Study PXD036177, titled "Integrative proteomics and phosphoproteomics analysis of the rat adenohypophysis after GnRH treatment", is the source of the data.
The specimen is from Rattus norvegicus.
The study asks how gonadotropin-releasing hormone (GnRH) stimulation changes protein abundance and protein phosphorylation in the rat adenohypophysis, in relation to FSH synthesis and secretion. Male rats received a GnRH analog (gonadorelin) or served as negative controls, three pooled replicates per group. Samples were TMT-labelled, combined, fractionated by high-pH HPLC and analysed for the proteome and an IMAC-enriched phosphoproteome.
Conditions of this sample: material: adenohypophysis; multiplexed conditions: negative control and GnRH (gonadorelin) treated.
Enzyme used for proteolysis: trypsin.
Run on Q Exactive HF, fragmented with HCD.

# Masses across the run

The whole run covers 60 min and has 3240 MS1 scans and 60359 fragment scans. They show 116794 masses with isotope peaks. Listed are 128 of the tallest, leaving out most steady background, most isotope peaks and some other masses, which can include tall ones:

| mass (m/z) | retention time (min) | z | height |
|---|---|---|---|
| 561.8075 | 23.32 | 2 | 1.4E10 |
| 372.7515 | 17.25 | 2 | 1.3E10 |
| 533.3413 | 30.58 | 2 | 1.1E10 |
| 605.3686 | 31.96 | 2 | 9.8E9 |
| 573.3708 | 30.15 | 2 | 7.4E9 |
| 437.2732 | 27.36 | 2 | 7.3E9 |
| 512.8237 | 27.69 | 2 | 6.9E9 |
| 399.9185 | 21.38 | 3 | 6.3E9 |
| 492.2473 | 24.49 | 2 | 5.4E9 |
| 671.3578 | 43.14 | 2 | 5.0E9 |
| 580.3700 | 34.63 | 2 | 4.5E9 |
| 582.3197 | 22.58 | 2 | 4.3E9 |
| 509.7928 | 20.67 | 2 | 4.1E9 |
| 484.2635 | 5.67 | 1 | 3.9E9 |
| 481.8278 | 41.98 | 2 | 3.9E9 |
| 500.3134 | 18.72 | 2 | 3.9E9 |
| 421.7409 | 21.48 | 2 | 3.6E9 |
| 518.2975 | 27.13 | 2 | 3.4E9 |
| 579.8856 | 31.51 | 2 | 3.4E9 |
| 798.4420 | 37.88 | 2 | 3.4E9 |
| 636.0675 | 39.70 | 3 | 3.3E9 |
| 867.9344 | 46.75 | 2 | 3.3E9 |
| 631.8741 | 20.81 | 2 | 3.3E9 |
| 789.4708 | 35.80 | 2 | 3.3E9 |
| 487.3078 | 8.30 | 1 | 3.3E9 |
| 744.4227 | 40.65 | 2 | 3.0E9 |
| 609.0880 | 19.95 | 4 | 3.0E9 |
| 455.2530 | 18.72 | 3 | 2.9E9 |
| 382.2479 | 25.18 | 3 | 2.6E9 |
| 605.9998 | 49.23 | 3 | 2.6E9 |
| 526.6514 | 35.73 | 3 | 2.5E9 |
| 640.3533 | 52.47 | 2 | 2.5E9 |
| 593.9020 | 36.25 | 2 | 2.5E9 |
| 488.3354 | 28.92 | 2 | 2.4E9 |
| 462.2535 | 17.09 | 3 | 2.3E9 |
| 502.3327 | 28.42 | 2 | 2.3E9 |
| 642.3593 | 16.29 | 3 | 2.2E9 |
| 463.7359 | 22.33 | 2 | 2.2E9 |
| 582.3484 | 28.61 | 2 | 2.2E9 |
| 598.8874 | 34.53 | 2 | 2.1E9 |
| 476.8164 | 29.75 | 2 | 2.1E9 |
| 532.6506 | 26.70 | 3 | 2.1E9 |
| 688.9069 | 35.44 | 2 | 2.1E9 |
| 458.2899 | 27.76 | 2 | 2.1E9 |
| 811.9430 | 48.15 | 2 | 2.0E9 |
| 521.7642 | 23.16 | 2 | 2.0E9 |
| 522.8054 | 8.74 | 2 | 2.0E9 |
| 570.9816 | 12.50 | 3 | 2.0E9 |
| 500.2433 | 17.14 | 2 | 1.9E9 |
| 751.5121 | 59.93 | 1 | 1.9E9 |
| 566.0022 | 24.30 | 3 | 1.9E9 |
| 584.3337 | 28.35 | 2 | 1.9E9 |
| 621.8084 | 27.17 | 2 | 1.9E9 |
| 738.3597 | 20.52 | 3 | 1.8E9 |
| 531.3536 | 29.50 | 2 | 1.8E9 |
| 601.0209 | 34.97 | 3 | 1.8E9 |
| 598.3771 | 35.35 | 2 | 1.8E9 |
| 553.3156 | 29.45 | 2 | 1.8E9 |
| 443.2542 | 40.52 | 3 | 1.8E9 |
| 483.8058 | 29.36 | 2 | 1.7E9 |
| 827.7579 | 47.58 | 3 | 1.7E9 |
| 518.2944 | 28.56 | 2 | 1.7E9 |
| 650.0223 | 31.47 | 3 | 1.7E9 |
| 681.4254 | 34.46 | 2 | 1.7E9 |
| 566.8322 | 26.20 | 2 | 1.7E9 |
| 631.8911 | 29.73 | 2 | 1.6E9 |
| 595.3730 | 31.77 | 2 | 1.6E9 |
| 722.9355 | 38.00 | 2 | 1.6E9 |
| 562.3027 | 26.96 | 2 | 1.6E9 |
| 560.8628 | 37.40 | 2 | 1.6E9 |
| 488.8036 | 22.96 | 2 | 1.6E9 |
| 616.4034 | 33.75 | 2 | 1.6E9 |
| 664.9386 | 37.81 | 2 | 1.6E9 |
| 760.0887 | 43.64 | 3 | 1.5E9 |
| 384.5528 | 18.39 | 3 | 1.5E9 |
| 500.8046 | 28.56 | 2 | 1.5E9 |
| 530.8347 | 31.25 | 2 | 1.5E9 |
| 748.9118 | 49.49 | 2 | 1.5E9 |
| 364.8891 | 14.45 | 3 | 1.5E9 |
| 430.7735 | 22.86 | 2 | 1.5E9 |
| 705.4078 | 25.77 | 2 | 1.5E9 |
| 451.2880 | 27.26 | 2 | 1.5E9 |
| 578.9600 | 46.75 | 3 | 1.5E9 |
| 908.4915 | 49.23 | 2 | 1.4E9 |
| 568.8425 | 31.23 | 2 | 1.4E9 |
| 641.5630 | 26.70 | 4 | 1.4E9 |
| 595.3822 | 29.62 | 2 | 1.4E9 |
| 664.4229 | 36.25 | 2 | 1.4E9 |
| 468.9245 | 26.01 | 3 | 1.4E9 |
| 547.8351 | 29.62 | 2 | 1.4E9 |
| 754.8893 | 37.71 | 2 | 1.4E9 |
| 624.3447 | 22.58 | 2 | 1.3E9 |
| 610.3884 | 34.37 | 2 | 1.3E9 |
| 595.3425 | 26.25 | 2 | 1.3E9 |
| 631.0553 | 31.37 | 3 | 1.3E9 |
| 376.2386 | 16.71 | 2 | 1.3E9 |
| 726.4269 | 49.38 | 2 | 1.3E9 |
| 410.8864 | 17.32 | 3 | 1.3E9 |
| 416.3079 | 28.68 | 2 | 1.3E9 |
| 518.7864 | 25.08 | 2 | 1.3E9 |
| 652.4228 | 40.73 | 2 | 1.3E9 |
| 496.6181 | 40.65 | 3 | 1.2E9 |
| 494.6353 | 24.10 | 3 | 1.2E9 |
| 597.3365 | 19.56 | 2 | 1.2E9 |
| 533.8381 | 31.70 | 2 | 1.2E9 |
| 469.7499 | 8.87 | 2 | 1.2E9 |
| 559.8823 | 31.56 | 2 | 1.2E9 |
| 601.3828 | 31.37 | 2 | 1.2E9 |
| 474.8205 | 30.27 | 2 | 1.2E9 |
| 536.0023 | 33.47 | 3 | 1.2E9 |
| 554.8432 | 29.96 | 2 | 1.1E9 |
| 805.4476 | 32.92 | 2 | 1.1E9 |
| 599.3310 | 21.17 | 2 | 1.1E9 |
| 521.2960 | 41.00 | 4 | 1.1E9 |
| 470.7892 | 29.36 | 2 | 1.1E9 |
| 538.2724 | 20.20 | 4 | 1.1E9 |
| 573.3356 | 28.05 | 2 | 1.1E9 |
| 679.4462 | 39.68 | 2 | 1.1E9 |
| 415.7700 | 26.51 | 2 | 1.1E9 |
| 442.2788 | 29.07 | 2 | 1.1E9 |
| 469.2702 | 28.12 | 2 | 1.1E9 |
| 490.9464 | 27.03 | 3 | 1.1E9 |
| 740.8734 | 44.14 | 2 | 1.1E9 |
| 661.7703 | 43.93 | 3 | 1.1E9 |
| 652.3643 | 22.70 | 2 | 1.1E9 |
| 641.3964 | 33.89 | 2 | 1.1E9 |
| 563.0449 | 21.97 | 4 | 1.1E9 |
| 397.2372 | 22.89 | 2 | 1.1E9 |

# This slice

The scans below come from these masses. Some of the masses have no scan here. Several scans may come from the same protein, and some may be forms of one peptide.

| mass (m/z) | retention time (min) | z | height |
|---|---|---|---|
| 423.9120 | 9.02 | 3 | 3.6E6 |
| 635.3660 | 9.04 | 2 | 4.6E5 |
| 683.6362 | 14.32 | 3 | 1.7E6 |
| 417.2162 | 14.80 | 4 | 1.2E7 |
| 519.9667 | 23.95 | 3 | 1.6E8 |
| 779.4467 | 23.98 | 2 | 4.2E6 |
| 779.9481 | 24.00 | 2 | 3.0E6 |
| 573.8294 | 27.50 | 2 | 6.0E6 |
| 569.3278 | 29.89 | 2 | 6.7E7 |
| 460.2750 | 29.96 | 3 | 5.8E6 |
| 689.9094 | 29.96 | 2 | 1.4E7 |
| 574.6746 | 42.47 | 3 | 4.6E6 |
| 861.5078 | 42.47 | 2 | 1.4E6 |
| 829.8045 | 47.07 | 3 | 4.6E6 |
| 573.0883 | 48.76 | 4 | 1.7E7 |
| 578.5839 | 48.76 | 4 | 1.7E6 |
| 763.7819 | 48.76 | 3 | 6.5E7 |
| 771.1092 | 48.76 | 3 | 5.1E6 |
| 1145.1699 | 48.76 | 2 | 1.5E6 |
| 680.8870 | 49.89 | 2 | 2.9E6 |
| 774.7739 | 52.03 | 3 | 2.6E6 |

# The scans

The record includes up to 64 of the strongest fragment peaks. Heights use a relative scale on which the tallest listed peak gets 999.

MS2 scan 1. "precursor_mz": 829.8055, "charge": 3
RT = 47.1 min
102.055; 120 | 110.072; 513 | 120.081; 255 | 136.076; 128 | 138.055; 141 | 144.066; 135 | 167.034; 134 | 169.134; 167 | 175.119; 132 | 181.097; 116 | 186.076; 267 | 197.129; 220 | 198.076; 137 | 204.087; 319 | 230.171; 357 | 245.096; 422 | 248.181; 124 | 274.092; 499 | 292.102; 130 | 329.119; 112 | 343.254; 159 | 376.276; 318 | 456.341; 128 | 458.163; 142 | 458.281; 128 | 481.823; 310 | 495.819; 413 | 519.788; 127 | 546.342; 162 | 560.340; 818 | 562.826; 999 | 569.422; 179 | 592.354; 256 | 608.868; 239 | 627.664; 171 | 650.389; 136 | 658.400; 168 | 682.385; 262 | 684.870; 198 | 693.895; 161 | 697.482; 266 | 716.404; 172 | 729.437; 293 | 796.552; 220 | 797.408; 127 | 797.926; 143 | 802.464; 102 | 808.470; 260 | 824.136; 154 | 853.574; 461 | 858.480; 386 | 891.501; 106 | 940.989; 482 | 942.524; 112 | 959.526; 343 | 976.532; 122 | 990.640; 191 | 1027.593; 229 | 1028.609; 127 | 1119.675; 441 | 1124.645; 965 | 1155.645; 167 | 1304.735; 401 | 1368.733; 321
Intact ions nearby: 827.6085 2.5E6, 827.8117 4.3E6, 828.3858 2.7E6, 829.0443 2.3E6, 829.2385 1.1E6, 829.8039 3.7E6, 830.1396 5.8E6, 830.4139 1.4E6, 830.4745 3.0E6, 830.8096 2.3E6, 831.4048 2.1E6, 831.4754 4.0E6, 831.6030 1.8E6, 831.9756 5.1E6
Ions assigned: 175.119 y1, 716.404 y7, 1027.593 y10, 1124.645 y11, 562.826 y11^2+, 1368.733 y13, 684.870 y13^2+, 343.254 b1, 456.341 b2, 569.422 b3, 697.482 b4, 796.552 b5, 853.574 b6, 990.640 b7, 495.819 b7^2+, 1119.675 b8, 560.340 b8^2+, 608.868 b9^2+, 682.385 b10^2+, 1304.735 y13-64, 808.470 parent-64^3+, 824.136 parent-17^3+, 245.096 internal PM[+15.9949], 102.055 immonium E, 110.072 immonium H, 230.171 whole tag
Candidates: {"[+229.1629]-LLIQVGHEPM[+15.9949]PPTLGTNVLGR": 0.99}
Protein: Mitochondrial carrier homolog 1 (Mtch1, B0BN30)

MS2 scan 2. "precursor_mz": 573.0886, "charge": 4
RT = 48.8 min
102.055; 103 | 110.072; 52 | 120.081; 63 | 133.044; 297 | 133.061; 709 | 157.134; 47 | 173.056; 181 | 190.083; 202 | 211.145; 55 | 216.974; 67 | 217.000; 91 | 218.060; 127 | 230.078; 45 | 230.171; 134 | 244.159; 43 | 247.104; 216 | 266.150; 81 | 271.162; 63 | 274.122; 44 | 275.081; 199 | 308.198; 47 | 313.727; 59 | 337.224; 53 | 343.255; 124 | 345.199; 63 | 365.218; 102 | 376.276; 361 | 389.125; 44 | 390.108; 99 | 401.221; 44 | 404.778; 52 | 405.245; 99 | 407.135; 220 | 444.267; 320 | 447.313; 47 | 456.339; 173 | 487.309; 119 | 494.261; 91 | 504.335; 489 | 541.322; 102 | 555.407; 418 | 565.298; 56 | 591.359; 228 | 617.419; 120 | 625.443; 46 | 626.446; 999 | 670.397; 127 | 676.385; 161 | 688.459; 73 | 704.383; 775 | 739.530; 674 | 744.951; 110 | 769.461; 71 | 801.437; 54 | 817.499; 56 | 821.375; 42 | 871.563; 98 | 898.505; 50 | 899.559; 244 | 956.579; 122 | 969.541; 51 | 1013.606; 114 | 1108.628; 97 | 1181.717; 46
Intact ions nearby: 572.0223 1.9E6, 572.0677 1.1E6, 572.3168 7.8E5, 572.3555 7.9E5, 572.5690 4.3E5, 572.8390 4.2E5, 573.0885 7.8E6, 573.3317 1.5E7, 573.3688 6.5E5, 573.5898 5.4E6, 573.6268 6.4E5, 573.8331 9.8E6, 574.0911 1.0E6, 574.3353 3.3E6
Ions assigned: 376.276 y1, 504.335 y2, 617.419 y3, 688.459 y4, 817.499 y5, 1181.717 y9, 591.359 y9^2+, 744.951 y12^2+, 345.199 b1, 444.267 b2, 541.322 b3, 704.383 b4, 801.437 b5, 1108.628 b8, 487.309 y2-17, 244.159 y2-17^2+, 676.385 a4, 266.150 internal PPA, 308.198 internal PPL, 365.218 internal PPAV, 494.261 internal PPAVE, 565.298 internal PPAVEA, 102.055 immonium E, 230.171 whole tag
Candidates: {"[+229.1629]-DVPYPPPLPPAVEAIQK[+229.1629]": 0.99}
Protein: Prostaglandin reductase 2 (Ptgr2, Q5BK81)

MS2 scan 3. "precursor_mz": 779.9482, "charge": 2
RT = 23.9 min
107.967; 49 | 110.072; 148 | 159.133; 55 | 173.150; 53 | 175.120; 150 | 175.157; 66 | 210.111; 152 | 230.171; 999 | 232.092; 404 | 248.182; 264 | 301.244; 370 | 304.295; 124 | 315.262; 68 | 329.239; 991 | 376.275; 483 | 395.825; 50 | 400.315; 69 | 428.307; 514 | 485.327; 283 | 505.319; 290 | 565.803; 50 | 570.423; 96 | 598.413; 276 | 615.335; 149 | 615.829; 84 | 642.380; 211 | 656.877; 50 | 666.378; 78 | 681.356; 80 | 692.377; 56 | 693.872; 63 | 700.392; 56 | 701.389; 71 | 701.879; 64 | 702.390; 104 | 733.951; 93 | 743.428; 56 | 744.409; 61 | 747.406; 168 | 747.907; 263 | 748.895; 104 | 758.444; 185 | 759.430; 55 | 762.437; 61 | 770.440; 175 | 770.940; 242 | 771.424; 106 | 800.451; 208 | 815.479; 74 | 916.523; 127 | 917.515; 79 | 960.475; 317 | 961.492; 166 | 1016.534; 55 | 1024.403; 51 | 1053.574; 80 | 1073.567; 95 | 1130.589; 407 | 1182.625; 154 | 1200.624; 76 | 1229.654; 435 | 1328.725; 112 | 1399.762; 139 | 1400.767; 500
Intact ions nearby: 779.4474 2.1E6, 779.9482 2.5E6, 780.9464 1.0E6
Ions assigned: 376.275 y1, 505.319 y2, 642.380 y3, 743.428 y4, 800.451 y5, 960.475 y6, 1073.567 y7, 1130.589 y8, 565.803 y8^2+, 1229.654 y9, 615.335 y9^2+, 329.239 b1, 428.307 b2, 485.327 b3, 598.413 b4, 758.444 b5, 815.479 b6, 916.523 b7, 1053.574 b8, 1182.625 b9, 301.244 a1, 400.315 a2, 570.423 a4, 770.440 parent-18^2+, 770.940 parent-17^2+, 110.072 immonium H, 230.171 whole tag
Candidates: {"[+229.1629]-VVGIC[+57.0215]GTHEK[+229.1629] isolated at M+1": 0.99}
Protein: Prostaglandin reductase 2 (Ptgr2, Q5BK81)

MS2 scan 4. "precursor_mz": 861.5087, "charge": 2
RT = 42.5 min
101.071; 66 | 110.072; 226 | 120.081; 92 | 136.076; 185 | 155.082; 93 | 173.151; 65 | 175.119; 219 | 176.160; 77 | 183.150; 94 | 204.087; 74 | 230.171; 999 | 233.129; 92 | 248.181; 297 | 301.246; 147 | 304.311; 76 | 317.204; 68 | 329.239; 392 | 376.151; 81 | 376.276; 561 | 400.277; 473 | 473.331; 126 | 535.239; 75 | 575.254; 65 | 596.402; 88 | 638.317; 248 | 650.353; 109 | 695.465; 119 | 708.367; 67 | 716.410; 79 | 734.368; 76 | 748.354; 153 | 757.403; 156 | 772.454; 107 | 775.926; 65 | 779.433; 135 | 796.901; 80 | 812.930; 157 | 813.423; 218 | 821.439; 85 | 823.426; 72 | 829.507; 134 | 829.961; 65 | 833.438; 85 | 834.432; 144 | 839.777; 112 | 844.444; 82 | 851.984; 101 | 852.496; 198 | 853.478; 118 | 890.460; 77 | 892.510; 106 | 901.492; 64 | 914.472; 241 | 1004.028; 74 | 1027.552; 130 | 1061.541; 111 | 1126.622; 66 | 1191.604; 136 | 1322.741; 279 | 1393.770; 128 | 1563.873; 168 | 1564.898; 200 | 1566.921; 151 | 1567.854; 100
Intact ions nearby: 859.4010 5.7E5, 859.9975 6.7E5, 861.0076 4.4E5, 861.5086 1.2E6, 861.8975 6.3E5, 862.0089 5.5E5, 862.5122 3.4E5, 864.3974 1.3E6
Ions assigned: 376.276 y1, 650.353 y3, 813.423 y4, 914.472 y5, 1027.552 y6, 1126.622 y7, 1322.741 y9, 1393.770 y10, 329.239 b1, 400.277 b2, 596.402 b4, 695.465 b5, 301.246 a1, 852.496 parent-18^2+, 136.076 immonium Y, 230.171 whole tag
Candidates: {"[+229.1629]-VAPVVITYNC[+57.0215]K[+229.1629]": 0.99}
Protein: Paladin (Pald1, D3ZCT5)

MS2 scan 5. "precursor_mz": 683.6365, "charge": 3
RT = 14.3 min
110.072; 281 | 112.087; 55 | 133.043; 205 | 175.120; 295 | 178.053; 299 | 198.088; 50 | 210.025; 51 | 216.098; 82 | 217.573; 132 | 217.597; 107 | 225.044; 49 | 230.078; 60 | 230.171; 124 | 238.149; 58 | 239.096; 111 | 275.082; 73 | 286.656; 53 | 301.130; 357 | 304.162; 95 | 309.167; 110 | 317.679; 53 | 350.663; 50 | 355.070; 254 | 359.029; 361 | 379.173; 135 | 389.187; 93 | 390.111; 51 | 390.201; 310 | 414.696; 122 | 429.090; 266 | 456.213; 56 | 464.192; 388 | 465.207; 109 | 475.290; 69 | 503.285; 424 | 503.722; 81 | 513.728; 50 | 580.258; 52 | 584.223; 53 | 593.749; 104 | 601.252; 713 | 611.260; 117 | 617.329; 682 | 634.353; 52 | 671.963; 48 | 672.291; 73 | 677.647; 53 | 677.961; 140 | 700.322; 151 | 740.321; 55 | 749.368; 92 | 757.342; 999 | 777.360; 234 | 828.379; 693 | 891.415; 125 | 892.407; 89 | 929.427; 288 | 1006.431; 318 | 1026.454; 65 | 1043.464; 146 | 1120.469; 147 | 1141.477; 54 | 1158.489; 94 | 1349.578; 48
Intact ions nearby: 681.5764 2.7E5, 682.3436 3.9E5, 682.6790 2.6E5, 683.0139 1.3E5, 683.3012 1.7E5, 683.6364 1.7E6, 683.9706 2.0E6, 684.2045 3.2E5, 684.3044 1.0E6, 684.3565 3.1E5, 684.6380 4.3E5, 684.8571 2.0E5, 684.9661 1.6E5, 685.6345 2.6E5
Ions assigned: 175.120 y1, 304.162 y2, 464.192 y3, 601.252 y4, 301.130 y4^2+, 700.322 y5, 350.663 y5^2+, 757.342 y6, 379.173 y6^2+, 828.379 y7, 414.696 y7^2+, 929.427 y8, 1043.464 y9, 1158.489 y10, 390.201 b1, 503.285 b2, 617.329 b3, 777.360 b4, 1006.431 b6, 1120.469 b7, 1349.578 b10, 584.223 y4-17, 740.321 y6-17, 456.213 y8-18^2+, 513.728 y9-17^2+, 1141.477 y10-17, 475.290 a2, 749.368 a4, 677.961 parent-17^3+, 198.088 internal NT-18, 216.098 internal NT, 230.078 internal ND, 275.082 internal NC[+57.0215], 390.111 internal C[+57.0215]ND, 110.072 immonium H, 112.087 immonium R-17, 133.043 immonium C(cam), 230.171 whole tag
Candidates: {"[+229.1629]-C[+57.0215]LNC[+57.0215]NDNTAGVHC[+57.0215]ER": 0.99}
Protein: Laminin subunit gamma 2 (Lamc2, F1LRH4)

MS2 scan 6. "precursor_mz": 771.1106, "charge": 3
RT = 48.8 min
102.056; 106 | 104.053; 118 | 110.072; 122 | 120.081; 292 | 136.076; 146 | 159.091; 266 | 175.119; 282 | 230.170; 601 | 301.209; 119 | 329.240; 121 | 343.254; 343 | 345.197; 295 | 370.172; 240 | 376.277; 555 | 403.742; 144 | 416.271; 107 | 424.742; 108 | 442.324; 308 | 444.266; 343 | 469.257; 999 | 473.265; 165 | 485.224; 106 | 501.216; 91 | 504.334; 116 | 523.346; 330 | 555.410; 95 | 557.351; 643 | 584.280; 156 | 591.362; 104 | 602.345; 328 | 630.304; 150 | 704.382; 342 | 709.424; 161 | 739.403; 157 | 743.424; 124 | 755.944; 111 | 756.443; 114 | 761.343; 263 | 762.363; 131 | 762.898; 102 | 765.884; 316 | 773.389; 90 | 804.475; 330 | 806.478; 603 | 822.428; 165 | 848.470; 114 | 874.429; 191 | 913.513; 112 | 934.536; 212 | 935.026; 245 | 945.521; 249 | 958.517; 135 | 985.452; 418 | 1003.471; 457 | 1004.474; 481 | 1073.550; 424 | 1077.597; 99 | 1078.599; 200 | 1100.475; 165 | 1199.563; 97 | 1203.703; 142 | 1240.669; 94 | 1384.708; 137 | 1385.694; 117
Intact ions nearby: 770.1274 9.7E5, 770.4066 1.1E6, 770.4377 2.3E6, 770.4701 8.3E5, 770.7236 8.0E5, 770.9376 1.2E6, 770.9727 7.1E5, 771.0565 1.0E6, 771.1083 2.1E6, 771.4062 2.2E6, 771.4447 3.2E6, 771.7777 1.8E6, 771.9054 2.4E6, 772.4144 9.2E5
Ions assigned: 376.277 y1, 504.334 y2, 1203.703 y9, 602.345 y9^2+, 755.944 y12^2+, 804.475 y13^2+, 934.536 y15^2+, 345.197 b1, 444.266 b2, 704.382 b4, 416.271 a2, 136.076 immonium Y, 230.170 whole tag, 756.443 y12^2+ isotope
Candidates: {"[+229.1629]-DVPYPPPLPPAVEAIQK[+229.1629] + a sodium ion in place of a proton (+21.982 Da) (site open)": 0.40, "none of these": 0.60}
Protein: Prostaglandin reductase 2 (Ptgr2, Q5BK81), if the peptide is right

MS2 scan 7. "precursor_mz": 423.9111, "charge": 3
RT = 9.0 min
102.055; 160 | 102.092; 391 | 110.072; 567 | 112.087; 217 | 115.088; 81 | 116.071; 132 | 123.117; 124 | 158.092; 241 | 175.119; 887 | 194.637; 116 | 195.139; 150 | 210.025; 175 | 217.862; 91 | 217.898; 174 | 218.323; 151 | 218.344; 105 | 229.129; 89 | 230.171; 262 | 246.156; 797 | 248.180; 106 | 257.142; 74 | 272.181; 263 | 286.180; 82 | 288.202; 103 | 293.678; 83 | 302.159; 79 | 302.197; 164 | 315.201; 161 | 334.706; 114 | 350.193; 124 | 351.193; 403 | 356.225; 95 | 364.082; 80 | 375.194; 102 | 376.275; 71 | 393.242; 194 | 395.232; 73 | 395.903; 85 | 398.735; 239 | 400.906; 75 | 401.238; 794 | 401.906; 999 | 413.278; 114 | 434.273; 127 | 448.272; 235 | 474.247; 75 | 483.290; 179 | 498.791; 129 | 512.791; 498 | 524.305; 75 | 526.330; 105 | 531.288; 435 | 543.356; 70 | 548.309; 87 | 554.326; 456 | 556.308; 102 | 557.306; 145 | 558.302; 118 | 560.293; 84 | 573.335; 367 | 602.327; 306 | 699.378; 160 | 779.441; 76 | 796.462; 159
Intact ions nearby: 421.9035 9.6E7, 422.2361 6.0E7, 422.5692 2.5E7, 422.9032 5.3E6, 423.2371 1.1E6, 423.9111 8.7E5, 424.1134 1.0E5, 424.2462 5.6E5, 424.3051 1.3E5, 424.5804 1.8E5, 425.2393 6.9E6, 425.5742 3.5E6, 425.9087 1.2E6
Ions assigned: 175.119 y1, 246.156 y2, 375.194 y3, 531.288 y5, 602.327 y6, 699.378 y7, 350.193 y7^2+, 286.180 b4^2+, 334.706 b5^2+, 796.462 b7, 398.735 b7^2+, 448.272 b8^2+, 512.791 b9^2+, 548.309 b10^2+, 158.092 y1-17, 229.129 y2-17, 257.142 y5-18^2+, 483.290 b3-17, 554.326 b4-17, 779.441 b7-17, 102.055 immonium E, 112.087 immonium R-17, 230.171 whole tag
Candidates: {"[+229.1629]-RGGAPAGVEAR": 0.90}
Protein: Mitochondrial carrier homolog 1 (Mtch1, B0BN30)

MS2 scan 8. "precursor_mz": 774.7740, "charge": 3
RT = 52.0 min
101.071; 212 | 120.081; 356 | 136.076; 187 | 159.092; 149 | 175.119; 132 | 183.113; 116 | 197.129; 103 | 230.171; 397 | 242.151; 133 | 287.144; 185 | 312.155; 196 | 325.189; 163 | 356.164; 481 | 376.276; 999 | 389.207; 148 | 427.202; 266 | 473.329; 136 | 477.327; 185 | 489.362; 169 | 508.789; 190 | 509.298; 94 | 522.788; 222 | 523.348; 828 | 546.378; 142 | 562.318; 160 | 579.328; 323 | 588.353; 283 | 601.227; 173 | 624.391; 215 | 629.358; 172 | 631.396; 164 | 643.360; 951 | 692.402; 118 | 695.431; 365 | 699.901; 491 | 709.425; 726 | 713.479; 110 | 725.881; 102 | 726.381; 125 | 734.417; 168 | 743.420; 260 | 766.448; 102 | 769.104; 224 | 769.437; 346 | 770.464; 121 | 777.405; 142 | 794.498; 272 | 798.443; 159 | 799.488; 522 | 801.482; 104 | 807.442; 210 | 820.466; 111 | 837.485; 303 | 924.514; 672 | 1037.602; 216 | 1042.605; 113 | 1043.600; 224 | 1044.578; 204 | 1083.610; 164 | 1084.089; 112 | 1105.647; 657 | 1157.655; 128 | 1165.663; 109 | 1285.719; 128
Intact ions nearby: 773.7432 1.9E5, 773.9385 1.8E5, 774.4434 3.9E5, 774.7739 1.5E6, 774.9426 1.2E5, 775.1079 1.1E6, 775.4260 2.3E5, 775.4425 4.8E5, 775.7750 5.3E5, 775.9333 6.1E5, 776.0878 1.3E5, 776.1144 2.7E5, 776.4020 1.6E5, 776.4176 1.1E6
Ions assigned: 376.276 y1, 523.348 y2, 709.425 y3, 837.485 y4, 924.514 y5, 1037.602 y6, 1165.663 y7, 777.405 b4, 389.207 b4^2+, 1044.578 b7, 522.788 b7^2+, 1157.655 b8, 579.328 b8^2+, 1285.719 b9, 643.360 b9^2+, 699.901 b10^2+, 743.420 b11^2+, 807.442 b12^2+, 692.402 y3-17, 820.466 y4-17, 242.151 b2-18^2+, 734.417 b11-18^2+, 798.443 b12-18^2+, 769.104 parent-17^3+, 101.071 immonium Q, 120.081 immonium F, 159.092 immonium W, 230.171 whole tag, 769.437 parent-17^3+ isotope
Candidates: {"[+229.1629]-DRFEPGILQLSQWFK[+229.1629]": 0.99}
Protein: Prostaglandin reductase 2 (Ptgr2, Q5BK81)

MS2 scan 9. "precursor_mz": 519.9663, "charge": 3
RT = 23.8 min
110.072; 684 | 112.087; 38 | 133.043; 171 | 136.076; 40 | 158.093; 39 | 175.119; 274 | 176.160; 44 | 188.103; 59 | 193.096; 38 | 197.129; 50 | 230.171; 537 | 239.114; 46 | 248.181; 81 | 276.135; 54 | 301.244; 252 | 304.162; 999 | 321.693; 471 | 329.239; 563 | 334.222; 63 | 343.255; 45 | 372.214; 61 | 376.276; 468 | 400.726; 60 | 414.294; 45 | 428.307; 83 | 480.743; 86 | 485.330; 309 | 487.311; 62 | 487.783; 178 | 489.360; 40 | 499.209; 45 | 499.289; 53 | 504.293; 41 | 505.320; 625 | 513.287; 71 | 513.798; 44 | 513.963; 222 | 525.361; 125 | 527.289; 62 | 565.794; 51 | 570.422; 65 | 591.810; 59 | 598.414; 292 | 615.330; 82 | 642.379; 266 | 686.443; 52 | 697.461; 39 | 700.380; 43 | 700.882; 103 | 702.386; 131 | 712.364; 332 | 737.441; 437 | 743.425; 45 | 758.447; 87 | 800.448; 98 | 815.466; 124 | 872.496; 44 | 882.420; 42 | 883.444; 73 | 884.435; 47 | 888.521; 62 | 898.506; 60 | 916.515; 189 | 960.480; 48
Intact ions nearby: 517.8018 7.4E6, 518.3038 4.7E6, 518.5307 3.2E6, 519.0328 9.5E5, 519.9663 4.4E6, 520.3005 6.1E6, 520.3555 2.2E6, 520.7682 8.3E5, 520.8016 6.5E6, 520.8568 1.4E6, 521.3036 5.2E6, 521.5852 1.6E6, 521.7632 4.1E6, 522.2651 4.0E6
Ions assigned: 376.276 y1, 505.320 y2, 642.379 y3, 321.693 y3^2+, 743.425 y4, 372.214 y4^2+, 800.448 y5, 400.726 y5^2+, 960.480 y6, 480.743 y6^2+, 565.794 y8^2+, 615.330 y9^2+, 329.239 b1, 428.307 b2, 485.330 b3, 598.414 b4, 758.447 b5, 815.466 b6, 916.515 b7, 527.289 b8^2+, 591.810 b9^2+, 487.311 y2-18, 898.506 b7-18, 301.244 a1, 570.422 a4, 888.521 a7, 513.963 parent-18^3+, 239.114 internal TH, 110.072 immonium H, 133.043 immonium C(cam), 230.171 whole tag
Candidates: {"[+229.1629]-VVGIC[+57.0215]GTHEK[+229.1629]": 0.99}
Protein: Prostaglandin reductase 2 (Ptgr2, Q5BK81)

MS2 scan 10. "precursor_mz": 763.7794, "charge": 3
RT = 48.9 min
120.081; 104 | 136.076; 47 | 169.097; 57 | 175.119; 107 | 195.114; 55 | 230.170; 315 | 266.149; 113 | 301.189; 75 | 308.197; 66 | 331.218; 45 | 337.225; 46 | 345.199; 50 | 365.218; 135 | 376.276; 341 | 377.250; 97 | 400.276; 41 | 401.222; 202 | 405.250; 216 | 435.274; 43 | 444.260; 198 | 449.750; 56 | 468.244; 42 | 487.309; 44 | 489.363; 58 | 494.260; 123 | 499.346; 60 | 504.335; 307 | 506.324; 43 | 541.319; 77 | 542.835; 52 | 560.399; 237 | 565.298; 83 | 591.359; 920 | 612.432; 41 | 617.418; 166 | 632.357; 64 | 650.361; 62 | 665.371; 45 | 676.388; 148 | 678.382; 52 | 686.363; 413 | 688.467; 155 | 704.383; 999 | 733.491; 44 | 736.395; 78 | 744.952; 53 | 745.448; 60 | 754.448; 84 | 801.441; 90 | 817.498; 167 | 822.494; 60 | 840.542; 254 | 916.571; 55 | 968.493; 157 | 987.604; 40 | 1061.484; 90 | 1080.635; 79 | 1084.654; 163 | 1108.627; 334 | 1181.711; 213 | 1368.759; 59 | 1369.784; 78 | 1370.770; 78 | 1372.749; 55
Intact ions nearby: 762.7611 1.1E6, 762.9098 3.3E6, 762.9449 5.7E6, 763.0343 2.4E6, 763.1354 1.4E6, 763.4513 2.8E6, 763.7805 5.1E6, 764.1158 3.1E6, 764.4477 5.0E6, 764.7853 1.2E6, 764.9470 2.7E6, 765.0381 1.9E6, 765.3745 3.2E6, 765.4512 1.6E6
The same neutral mass as scan 2, in a different charge state and at about the same time. Shared peaks include that scan's b8, y1, y2, y3, y5, y9, y9^2+ and y12^2+.
Ions assigned: 376.276 y1, 504.335 y2, 617.418 y3, 817.498 y5, 916.571 y6, 987.604 y7, 1084.654 y8, 542.835 y8^2+, 1181.711 y9, 591.359 y9^2+, 744.952 y12^2+, 345.199 b1, 444.260 b2, 541.319 b3, 704.383 b4, 801.441 b5, 1108.627 b8, 487.309 y2-17, 686.363 b4-18, 676.388 a4, 1080.635 a8, 169.097 internal PA, 195.114 internal PP, 266.149 internal PPA, 308.197 internal PPL, 365.218 internal PPAV, 405.250 internal PPPL, 468.244 internal PAVEA, 494.260 internal PPAVE, 565.298 internal PPAVEA, 665.371 internal PYPPPL, 136.076 immonium Y, 230.170 whole tag, 745.448 y12^2+ isotope
Candidates: {"[+229.1629]-DVPYPPPLPPAVEAIQK[+229.1629]": 0.99}
Protein: Prostaglandin reductase 2 (Ptgr2, Q5BK81)

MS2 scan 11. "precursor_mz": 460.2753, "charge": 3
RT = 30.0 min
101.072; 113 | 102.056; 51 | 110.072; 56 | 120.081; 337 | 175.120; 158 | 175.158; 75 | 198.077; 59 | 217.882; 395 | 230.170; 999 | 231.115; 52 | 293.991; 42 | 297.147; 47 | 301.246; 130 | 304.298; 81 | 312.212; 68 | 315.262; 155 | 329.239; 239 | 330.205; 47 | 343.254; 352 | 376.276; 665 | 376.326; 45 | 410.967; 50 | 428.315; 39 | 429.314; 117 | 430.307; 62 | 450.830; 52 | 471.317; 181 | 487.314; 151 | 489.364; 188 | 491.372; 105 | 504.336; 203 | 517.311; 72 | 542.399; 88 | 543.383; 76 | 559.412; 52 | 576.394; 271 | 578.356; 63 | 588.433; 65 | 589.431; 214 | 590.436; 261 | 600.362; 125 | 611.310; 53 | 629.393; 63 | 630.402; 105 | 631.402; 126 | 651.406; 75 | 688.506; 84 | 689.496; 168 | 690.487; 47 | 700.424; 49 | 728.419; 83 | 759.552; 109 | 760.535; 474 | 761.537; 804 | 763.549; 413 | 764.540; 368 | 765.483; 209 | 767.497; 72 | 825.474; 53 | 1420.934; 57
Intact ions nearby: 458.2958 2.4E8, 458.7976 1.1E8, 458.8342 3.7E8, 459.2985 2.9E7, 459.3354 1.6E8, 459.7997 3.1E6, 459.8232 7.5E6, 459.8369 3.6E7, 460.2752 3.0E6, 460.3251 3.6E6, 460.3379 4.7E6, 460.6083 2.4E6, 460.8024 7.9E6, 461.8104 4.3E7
Ions assigned: 376.276 y1, 504.336 y2, 651.406 y3, 343.254 b1, 471.317 b2, 600.362 b3, 728.419 b4, 487.314 y2-17, 315.262 a1, 700.424 a4, 101.072 immonium Q, 102.056 immonium E, 120.081 immonium F, 230.170 whole tag
Candidates: {"[+229.1629]-IQEQFQK[+229.1629]": 0.99}
Protein: NudC domain containing 3 (Nudcd3, A0A8I6A4I4)

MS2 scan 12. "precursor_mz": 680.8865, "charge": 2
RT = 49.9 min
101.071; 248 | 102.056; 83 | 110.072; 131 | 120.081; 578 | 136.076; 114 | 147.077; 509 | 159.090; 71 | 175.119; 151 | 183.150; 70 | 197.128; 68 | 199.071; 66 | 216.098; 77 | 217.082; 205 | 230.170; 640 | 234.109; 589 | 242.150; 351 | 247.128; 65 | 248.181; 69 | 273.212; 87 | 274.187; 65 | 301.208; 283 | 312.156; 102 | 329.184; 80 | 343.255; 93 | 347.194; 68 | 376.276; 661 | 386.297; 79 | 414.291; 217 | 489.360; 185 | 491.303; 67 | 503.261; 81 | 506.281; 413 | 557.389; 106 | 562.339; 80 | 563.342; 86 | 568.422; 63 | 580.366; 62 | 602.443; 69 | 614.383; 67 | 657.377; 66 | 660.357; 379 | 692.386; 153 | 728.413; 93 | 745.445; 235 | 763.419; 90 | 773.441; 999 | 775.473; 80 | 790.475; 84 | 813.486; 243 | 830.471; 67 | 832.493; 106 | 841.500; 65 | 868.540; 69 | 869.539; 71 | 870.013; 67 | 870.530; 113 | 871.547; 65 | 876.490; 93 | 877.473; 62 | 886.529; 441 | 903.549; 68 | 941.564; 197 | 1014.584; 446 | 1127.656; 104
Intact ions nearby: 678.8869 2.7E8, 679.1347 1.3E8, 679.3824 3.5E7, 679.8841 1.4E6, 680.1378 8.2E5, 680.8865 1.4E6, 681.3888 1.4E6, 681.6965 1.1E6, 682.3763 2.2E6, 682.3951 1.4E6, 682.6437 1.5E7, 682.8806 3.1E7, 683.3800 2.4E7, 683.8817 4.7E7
Ions assigned: 147.077 y1, 234.109 y2, 347.194 y3, 506.281 b2, 660.357 b4, 773.441 b5, 886.529 b6, 1014.584 b7, 216.098 y2-18, 217.082 y2-17, 329.184 y3-18, 745.445 a5, 242.150 internal LQ, 101.071 immonium Q, 102.056 immonium E, 120.081 immonium F, 230.170 whole tag
Candidates: {"[+229.1629]-FEPGILQLSQ": 0.99}
Protein: Prostaglandin reductase 2 (Ptgr2, Q5BK81)

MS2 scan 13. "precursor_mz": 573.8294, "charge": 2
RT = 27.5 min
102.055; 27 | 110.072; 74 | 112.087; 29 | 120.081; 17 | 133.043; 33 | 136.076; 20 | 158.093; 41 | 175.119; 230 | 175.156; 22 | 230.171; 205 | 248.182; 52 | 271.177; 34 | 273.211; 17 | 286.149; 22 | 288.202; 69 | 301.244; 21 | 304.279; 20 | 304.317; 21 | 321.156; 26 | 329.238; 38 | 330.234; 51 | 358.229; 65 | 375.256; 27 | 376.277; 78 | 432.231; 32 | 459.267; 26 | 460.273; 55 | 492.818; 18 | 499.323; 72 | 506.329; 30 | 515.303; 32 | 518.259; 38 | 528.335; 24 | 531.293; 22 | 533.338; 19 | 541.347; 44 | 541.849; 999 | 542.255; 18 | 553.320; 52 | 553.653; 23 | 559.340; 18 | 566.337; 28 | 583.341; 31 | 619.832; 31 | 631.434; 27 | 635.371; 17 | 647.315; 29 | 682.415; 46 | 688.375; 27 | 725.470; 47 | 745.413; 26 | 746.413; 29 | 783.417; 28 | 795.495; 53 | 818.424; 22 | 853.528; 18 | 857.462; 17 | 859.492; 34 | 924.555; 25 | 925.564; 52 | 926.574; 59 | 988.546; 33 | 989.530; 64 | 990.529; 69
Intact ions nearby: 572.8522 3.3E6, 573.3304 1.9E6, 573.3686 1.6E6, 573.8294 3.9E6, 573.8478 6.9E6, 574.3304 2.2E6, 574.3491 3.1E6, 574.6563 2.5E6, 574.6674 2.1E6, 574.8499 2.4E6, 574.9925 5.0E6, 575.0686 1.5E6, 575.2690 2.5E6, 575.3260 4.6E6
Ions assigned: 175.119 y1, 459.267 y5, 818.424 y8, 329.238 b1, 460.273 b2, 559.340 b3, 745.413 b5, 158.093 y1-17, 286.149 y3-17, 301.244 a1, 102.055 immonium E, 112.087 immonium R-17, 230.171 whole tag
Candidates: {"[+229.1629]-VMVEGVGAR": 0.99}
Protein: E3 ubiquitin-protein ligase MIB1 (Mib1, D3ZUV2)

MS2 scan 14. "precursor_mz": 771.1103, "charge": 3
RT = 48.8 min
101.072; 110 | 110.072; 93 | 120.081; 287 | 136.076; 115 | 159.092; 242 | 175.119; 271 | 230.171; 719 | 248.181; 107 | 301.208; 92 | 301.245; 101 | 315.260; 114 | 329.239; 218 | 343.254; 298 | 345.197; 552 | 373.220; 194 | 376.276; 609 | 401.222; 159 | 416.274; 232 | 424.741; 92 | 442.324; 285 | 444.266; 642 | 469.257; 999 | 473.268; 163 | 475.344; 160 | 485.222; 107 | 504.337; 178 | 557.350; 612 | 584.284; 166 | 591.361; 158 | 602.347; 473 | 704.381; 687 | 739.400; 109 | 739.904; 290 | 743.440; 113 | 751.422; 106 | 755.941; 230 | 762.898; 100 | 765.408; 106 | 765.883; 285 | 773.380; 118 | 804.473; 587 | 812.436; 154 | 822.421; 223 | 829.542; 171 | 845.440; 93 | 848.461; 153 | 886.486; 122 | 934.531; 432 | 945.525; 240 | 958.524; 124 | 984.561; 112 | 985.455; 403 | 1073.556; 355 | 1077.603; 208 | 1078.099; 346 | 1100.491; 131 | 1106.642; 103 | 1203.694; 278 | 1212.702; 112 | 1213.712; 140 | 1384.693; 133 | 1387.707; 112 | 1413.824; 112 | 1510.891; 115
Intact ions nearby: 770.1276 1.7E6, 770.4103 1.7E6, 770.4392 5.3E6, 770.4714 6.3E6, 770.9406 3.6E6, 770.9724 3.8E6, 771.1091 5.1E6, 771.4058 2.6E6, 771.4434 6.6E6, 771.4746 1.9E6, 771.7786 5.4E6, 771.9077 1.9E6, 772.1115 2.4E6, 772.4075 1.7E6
Compared with scan 2, the neutral mass is about 21.98 Da heavier. Shared peaks include that scan's b1, b2, b4, y1 and y2. Moved by the same mass, divided by the ion's charge: that scan's y9 to 1203.694, y9^2+ to 602.347, y12^2+ to 755.941.
Ions assigned: 376.276 y1, 504.337 y2, 1106.642 y8, 1203.694 y9, 602.347 y9^2+, 1413.824 y11, 1510.891 y12, 755.941 y12^2+, 804.473 y13^2+, 934.531 y15^2+, 345.197 b1, 444.266 b2, 704.381 b4, 416.274 a2, 101.072 immonium Q, 136.076 immonium Y, 230.171 whole tag
Candidates: {"[+229.1629]-DVPYPPPLPPAVEAIQK[+229.1629] plus a sodium ion in place of a proton (+21.982 Da), site not determined": 0.90}
Protein: Prostaglandin reductase 2 (Ptgr2, Q5BK81)

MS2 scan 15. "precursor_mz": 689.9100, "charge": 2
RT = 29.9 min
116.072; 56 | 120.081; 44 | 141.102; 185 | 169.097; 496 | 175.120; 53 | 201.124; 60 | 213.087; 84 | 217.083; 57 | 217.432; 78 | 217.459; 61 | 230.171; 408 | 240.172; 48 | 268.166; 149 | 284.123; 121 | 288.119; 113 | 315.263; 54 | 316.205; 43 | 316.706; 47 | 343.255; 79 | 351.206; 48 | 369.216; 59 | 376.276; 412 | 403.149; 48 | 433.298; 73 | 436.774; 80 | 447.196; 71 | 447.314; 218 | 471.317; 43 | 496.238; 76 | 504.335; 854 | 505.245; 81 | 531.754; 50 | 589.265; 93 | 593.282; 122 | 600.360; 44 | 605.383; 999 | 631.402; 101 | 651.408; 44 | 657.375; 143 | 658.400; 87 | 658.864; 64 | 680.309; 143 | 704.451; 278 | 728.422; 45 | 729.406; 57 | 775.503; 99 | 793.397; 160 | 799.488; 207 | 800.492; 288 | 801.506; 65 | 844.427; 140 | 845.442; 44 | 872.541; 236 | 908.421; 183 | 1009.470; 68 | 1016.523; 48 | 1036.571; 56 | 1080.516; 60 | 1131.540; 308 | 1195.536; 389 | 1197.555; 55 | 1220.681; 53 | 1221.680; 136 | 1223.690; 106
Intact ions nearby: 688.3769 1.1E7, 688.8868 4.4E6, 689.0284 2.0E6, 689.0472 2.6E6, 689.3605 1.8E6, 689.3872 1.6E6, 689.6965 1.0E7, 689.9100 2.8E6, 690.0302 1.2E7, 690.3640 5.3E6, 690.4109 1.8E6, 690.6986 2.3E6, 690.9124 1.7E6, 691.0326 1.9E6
Same neutral mass as scan 11, in a different charge state and at about the same time. The peaks in common include that scan's b1, b2, b3, b4, y1, y2 and y3.
Ions assigned: 376.276 y1, 504.335 y2, 651.408 y3, 1036.571 y6, 343.255 b1, 471.317 b2, 600.360 b3, 728.422 b4, 315.263 a1, 120.081 immonium F, 230.171 whole tag
Candidates: {"[+229.1629]-IQEQFQK[+229.1629]": 0.99}
Protein: NudC domain containing 3 (Nudcd3, A0A8I6A4I4)
Further peaks fit a co-eluting peptide: [+229.1629]-M[+15.9949]SESLDTADPAVTGAK[+229.1629] (3+, m/z 689.70): 447.314 y2, 593.282 b3, 605.383 y4, 704.451 y5, 793.397 b5, 872.541 y7, 1080.516 b8

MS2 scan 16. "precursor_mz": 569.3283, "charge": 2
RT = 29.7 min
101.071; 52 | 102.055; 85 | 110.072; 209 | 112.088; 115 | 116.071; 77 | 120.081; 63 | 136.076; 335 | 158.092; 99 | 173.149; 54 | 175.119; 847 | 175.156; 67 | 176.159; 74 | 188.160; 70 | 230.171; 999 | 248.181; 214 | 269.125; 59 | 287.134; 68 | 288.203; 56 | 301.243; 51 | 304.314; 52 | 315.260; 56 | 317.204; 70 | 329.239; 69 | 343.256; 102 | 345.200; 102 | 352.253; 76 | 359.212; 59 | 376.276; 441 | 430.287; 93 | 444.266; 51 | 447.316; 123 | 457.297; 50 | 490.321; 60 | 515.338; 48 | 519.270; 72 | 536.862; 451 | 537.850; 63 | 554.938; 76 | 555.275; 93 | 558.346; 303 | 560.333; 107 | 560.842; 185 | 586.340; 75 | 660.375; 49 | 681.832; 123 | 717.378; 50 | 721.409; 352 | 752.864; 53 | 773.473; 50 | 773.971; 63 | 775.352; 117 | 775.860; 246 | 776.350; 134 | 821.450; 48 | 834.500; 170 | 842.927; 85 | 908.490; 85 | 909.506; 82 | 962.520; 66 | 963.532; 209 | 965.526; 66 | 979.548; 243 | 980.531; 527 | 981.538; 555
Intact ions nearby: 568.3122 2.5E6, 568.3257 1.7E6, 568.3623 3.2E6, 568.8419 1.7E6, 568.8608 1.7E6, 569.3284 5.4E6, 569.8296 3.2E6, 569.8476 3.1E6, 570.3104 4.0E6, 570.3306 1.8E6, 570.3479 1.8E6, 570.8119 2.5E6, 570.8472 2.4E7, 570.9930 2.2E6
Ions assigned: 175.119 y1, 821.450 y6, 317.204 b1, 430.287 b2, 558.346 b3, 721.409 b4, 834.500 b5, 963.532 b6, 158.092 y1-17, 287.134 y2-17, 101.071 immonium Q, 102.055 immonium E, 112.088 immonium R-17, 136.076 immonium Y, 230.171 whole tag
Candidates: {"[+229.1629]-SLQYLER": 0.90, "[+229.1629]-SLQYIER": 0.05}
Leucine and isoleucine cannot be told apart here.
Protein: Paladin (Pald1, D3ZCT5)

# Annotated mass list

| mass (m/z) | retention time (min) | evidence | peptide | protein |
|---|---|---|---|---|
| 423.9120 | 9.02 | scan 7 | [+229.1629]-RGGAPAGVEAR | Mtch1 |
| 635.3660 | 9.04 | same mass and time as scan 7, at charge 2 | [+229.1629]-RGGAPAGVEAR | Mtch1 |
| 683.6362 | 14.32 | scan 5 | [+229.1629]-C[+57.0215]LNC[+57.0215]NDNTAGVHC[+57.0215]ER | Lamc2 |
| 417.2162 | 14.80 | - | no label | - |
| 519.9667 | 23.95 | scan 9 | [+229.1629]-VVGIC[+57.0215]GTHEK[+229.1629] | Ptgr2 |
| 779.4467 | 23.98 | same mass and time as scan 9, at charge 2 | [+229.1629]-VVGIC[+57.0215]GTHEK[+229.1629] | Ptgr2 |
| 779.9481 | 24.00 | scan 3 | [+229.1629]-VVGIC[+57.0215]GTHEK[+229.1629] isolated at M+1 | Ptgr2 |
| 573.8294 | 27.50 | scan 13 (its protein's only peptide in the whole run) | [+229.1629]-VMVEGVGAR | Mib1 (rests on one peptide) |
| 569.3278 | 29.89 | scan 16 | [+229.1629]-SLQYLER | Pald1 |
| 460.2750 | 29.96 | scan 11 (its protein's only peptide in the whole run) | [+229.1629]-IQEQFQK[+229.1629] | Nudcd3 (rests on one peptide) |
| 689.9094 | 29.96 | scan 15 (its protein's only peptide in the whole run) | [+229.1629]-IQEQFQK[+229.1629] | Nudcd3 (rests on one peptide) |
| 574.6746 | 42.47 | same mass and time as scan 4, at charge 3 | [+229.1629]-VAPVVITYNC[+57.0215]K[+229.1629] | Pald1 |
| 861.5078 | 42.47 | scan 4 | [+229.1629]-VAPVVITYNC[+57.0215]K[+229.1629] | Pald1 |
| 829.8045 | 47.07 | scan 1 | [+229.1629]-LLIQVGHEPM[+15.9949]PPTLGTNVLGR | Mtch1 |
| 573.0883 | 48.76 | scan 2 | [+229.1629]-DVPYPPPLPPAVEAIQK[+229.1629] | Ptgr2 |
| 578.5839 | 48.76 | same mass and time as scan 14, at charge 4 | [+229.1629]-DVPYPPPLPPAVEAIQK[+229.1629] + a sodium ion in place of a proton (+21.982 Da) (site open) | Ptgr2 |
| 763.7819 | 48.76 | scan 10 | [+229.1629]-DVPYPPPLPPAVEAIQK[+229.1629] | Ptgr2 |
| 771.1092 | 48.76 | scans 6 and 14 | [+229.1629]-DVPYPPPLPPAVEAIQK[+229.1629] + a sodium ion in place of a proton (+21.982 Da) (site open) | Ptgr2 |
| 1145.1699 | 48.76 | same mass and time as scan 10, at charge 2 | [+229.1629]-DVPYPPPLPPAVEAIQK[+229.1629] | Ptgr2 |
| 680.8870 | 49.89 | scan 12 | [+229.1629]-FEPGILQLSQ | Ptgr2 |
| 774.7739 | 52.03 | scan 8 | [+229.1629]-DRFEPGILQLSQWFK[+229.1629] | Ptgr2 |

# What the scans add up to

- Scans 1 and 7: 2 peptides of Mitochondrial carrier homolog 1 (Mtch1, B0BN30). These scans cover residues 29-39 and 104-124 of its 389 residues.
- Scans 2, 3, 8, 9, 10, 12 and 14: 4 peptides of Prostaglandin reductase 2 (Ptgr2, Q5BK81). These scans cover residues 183-192, 262-278 and 294-308 of its 351 residues. Scan 6 may belong here too.
- Scans 4 and 16: 2 peptides of Paladin (Pald1, D3ZCT5). These scans cover residues 57-67 and 772-778 of its 857 residues.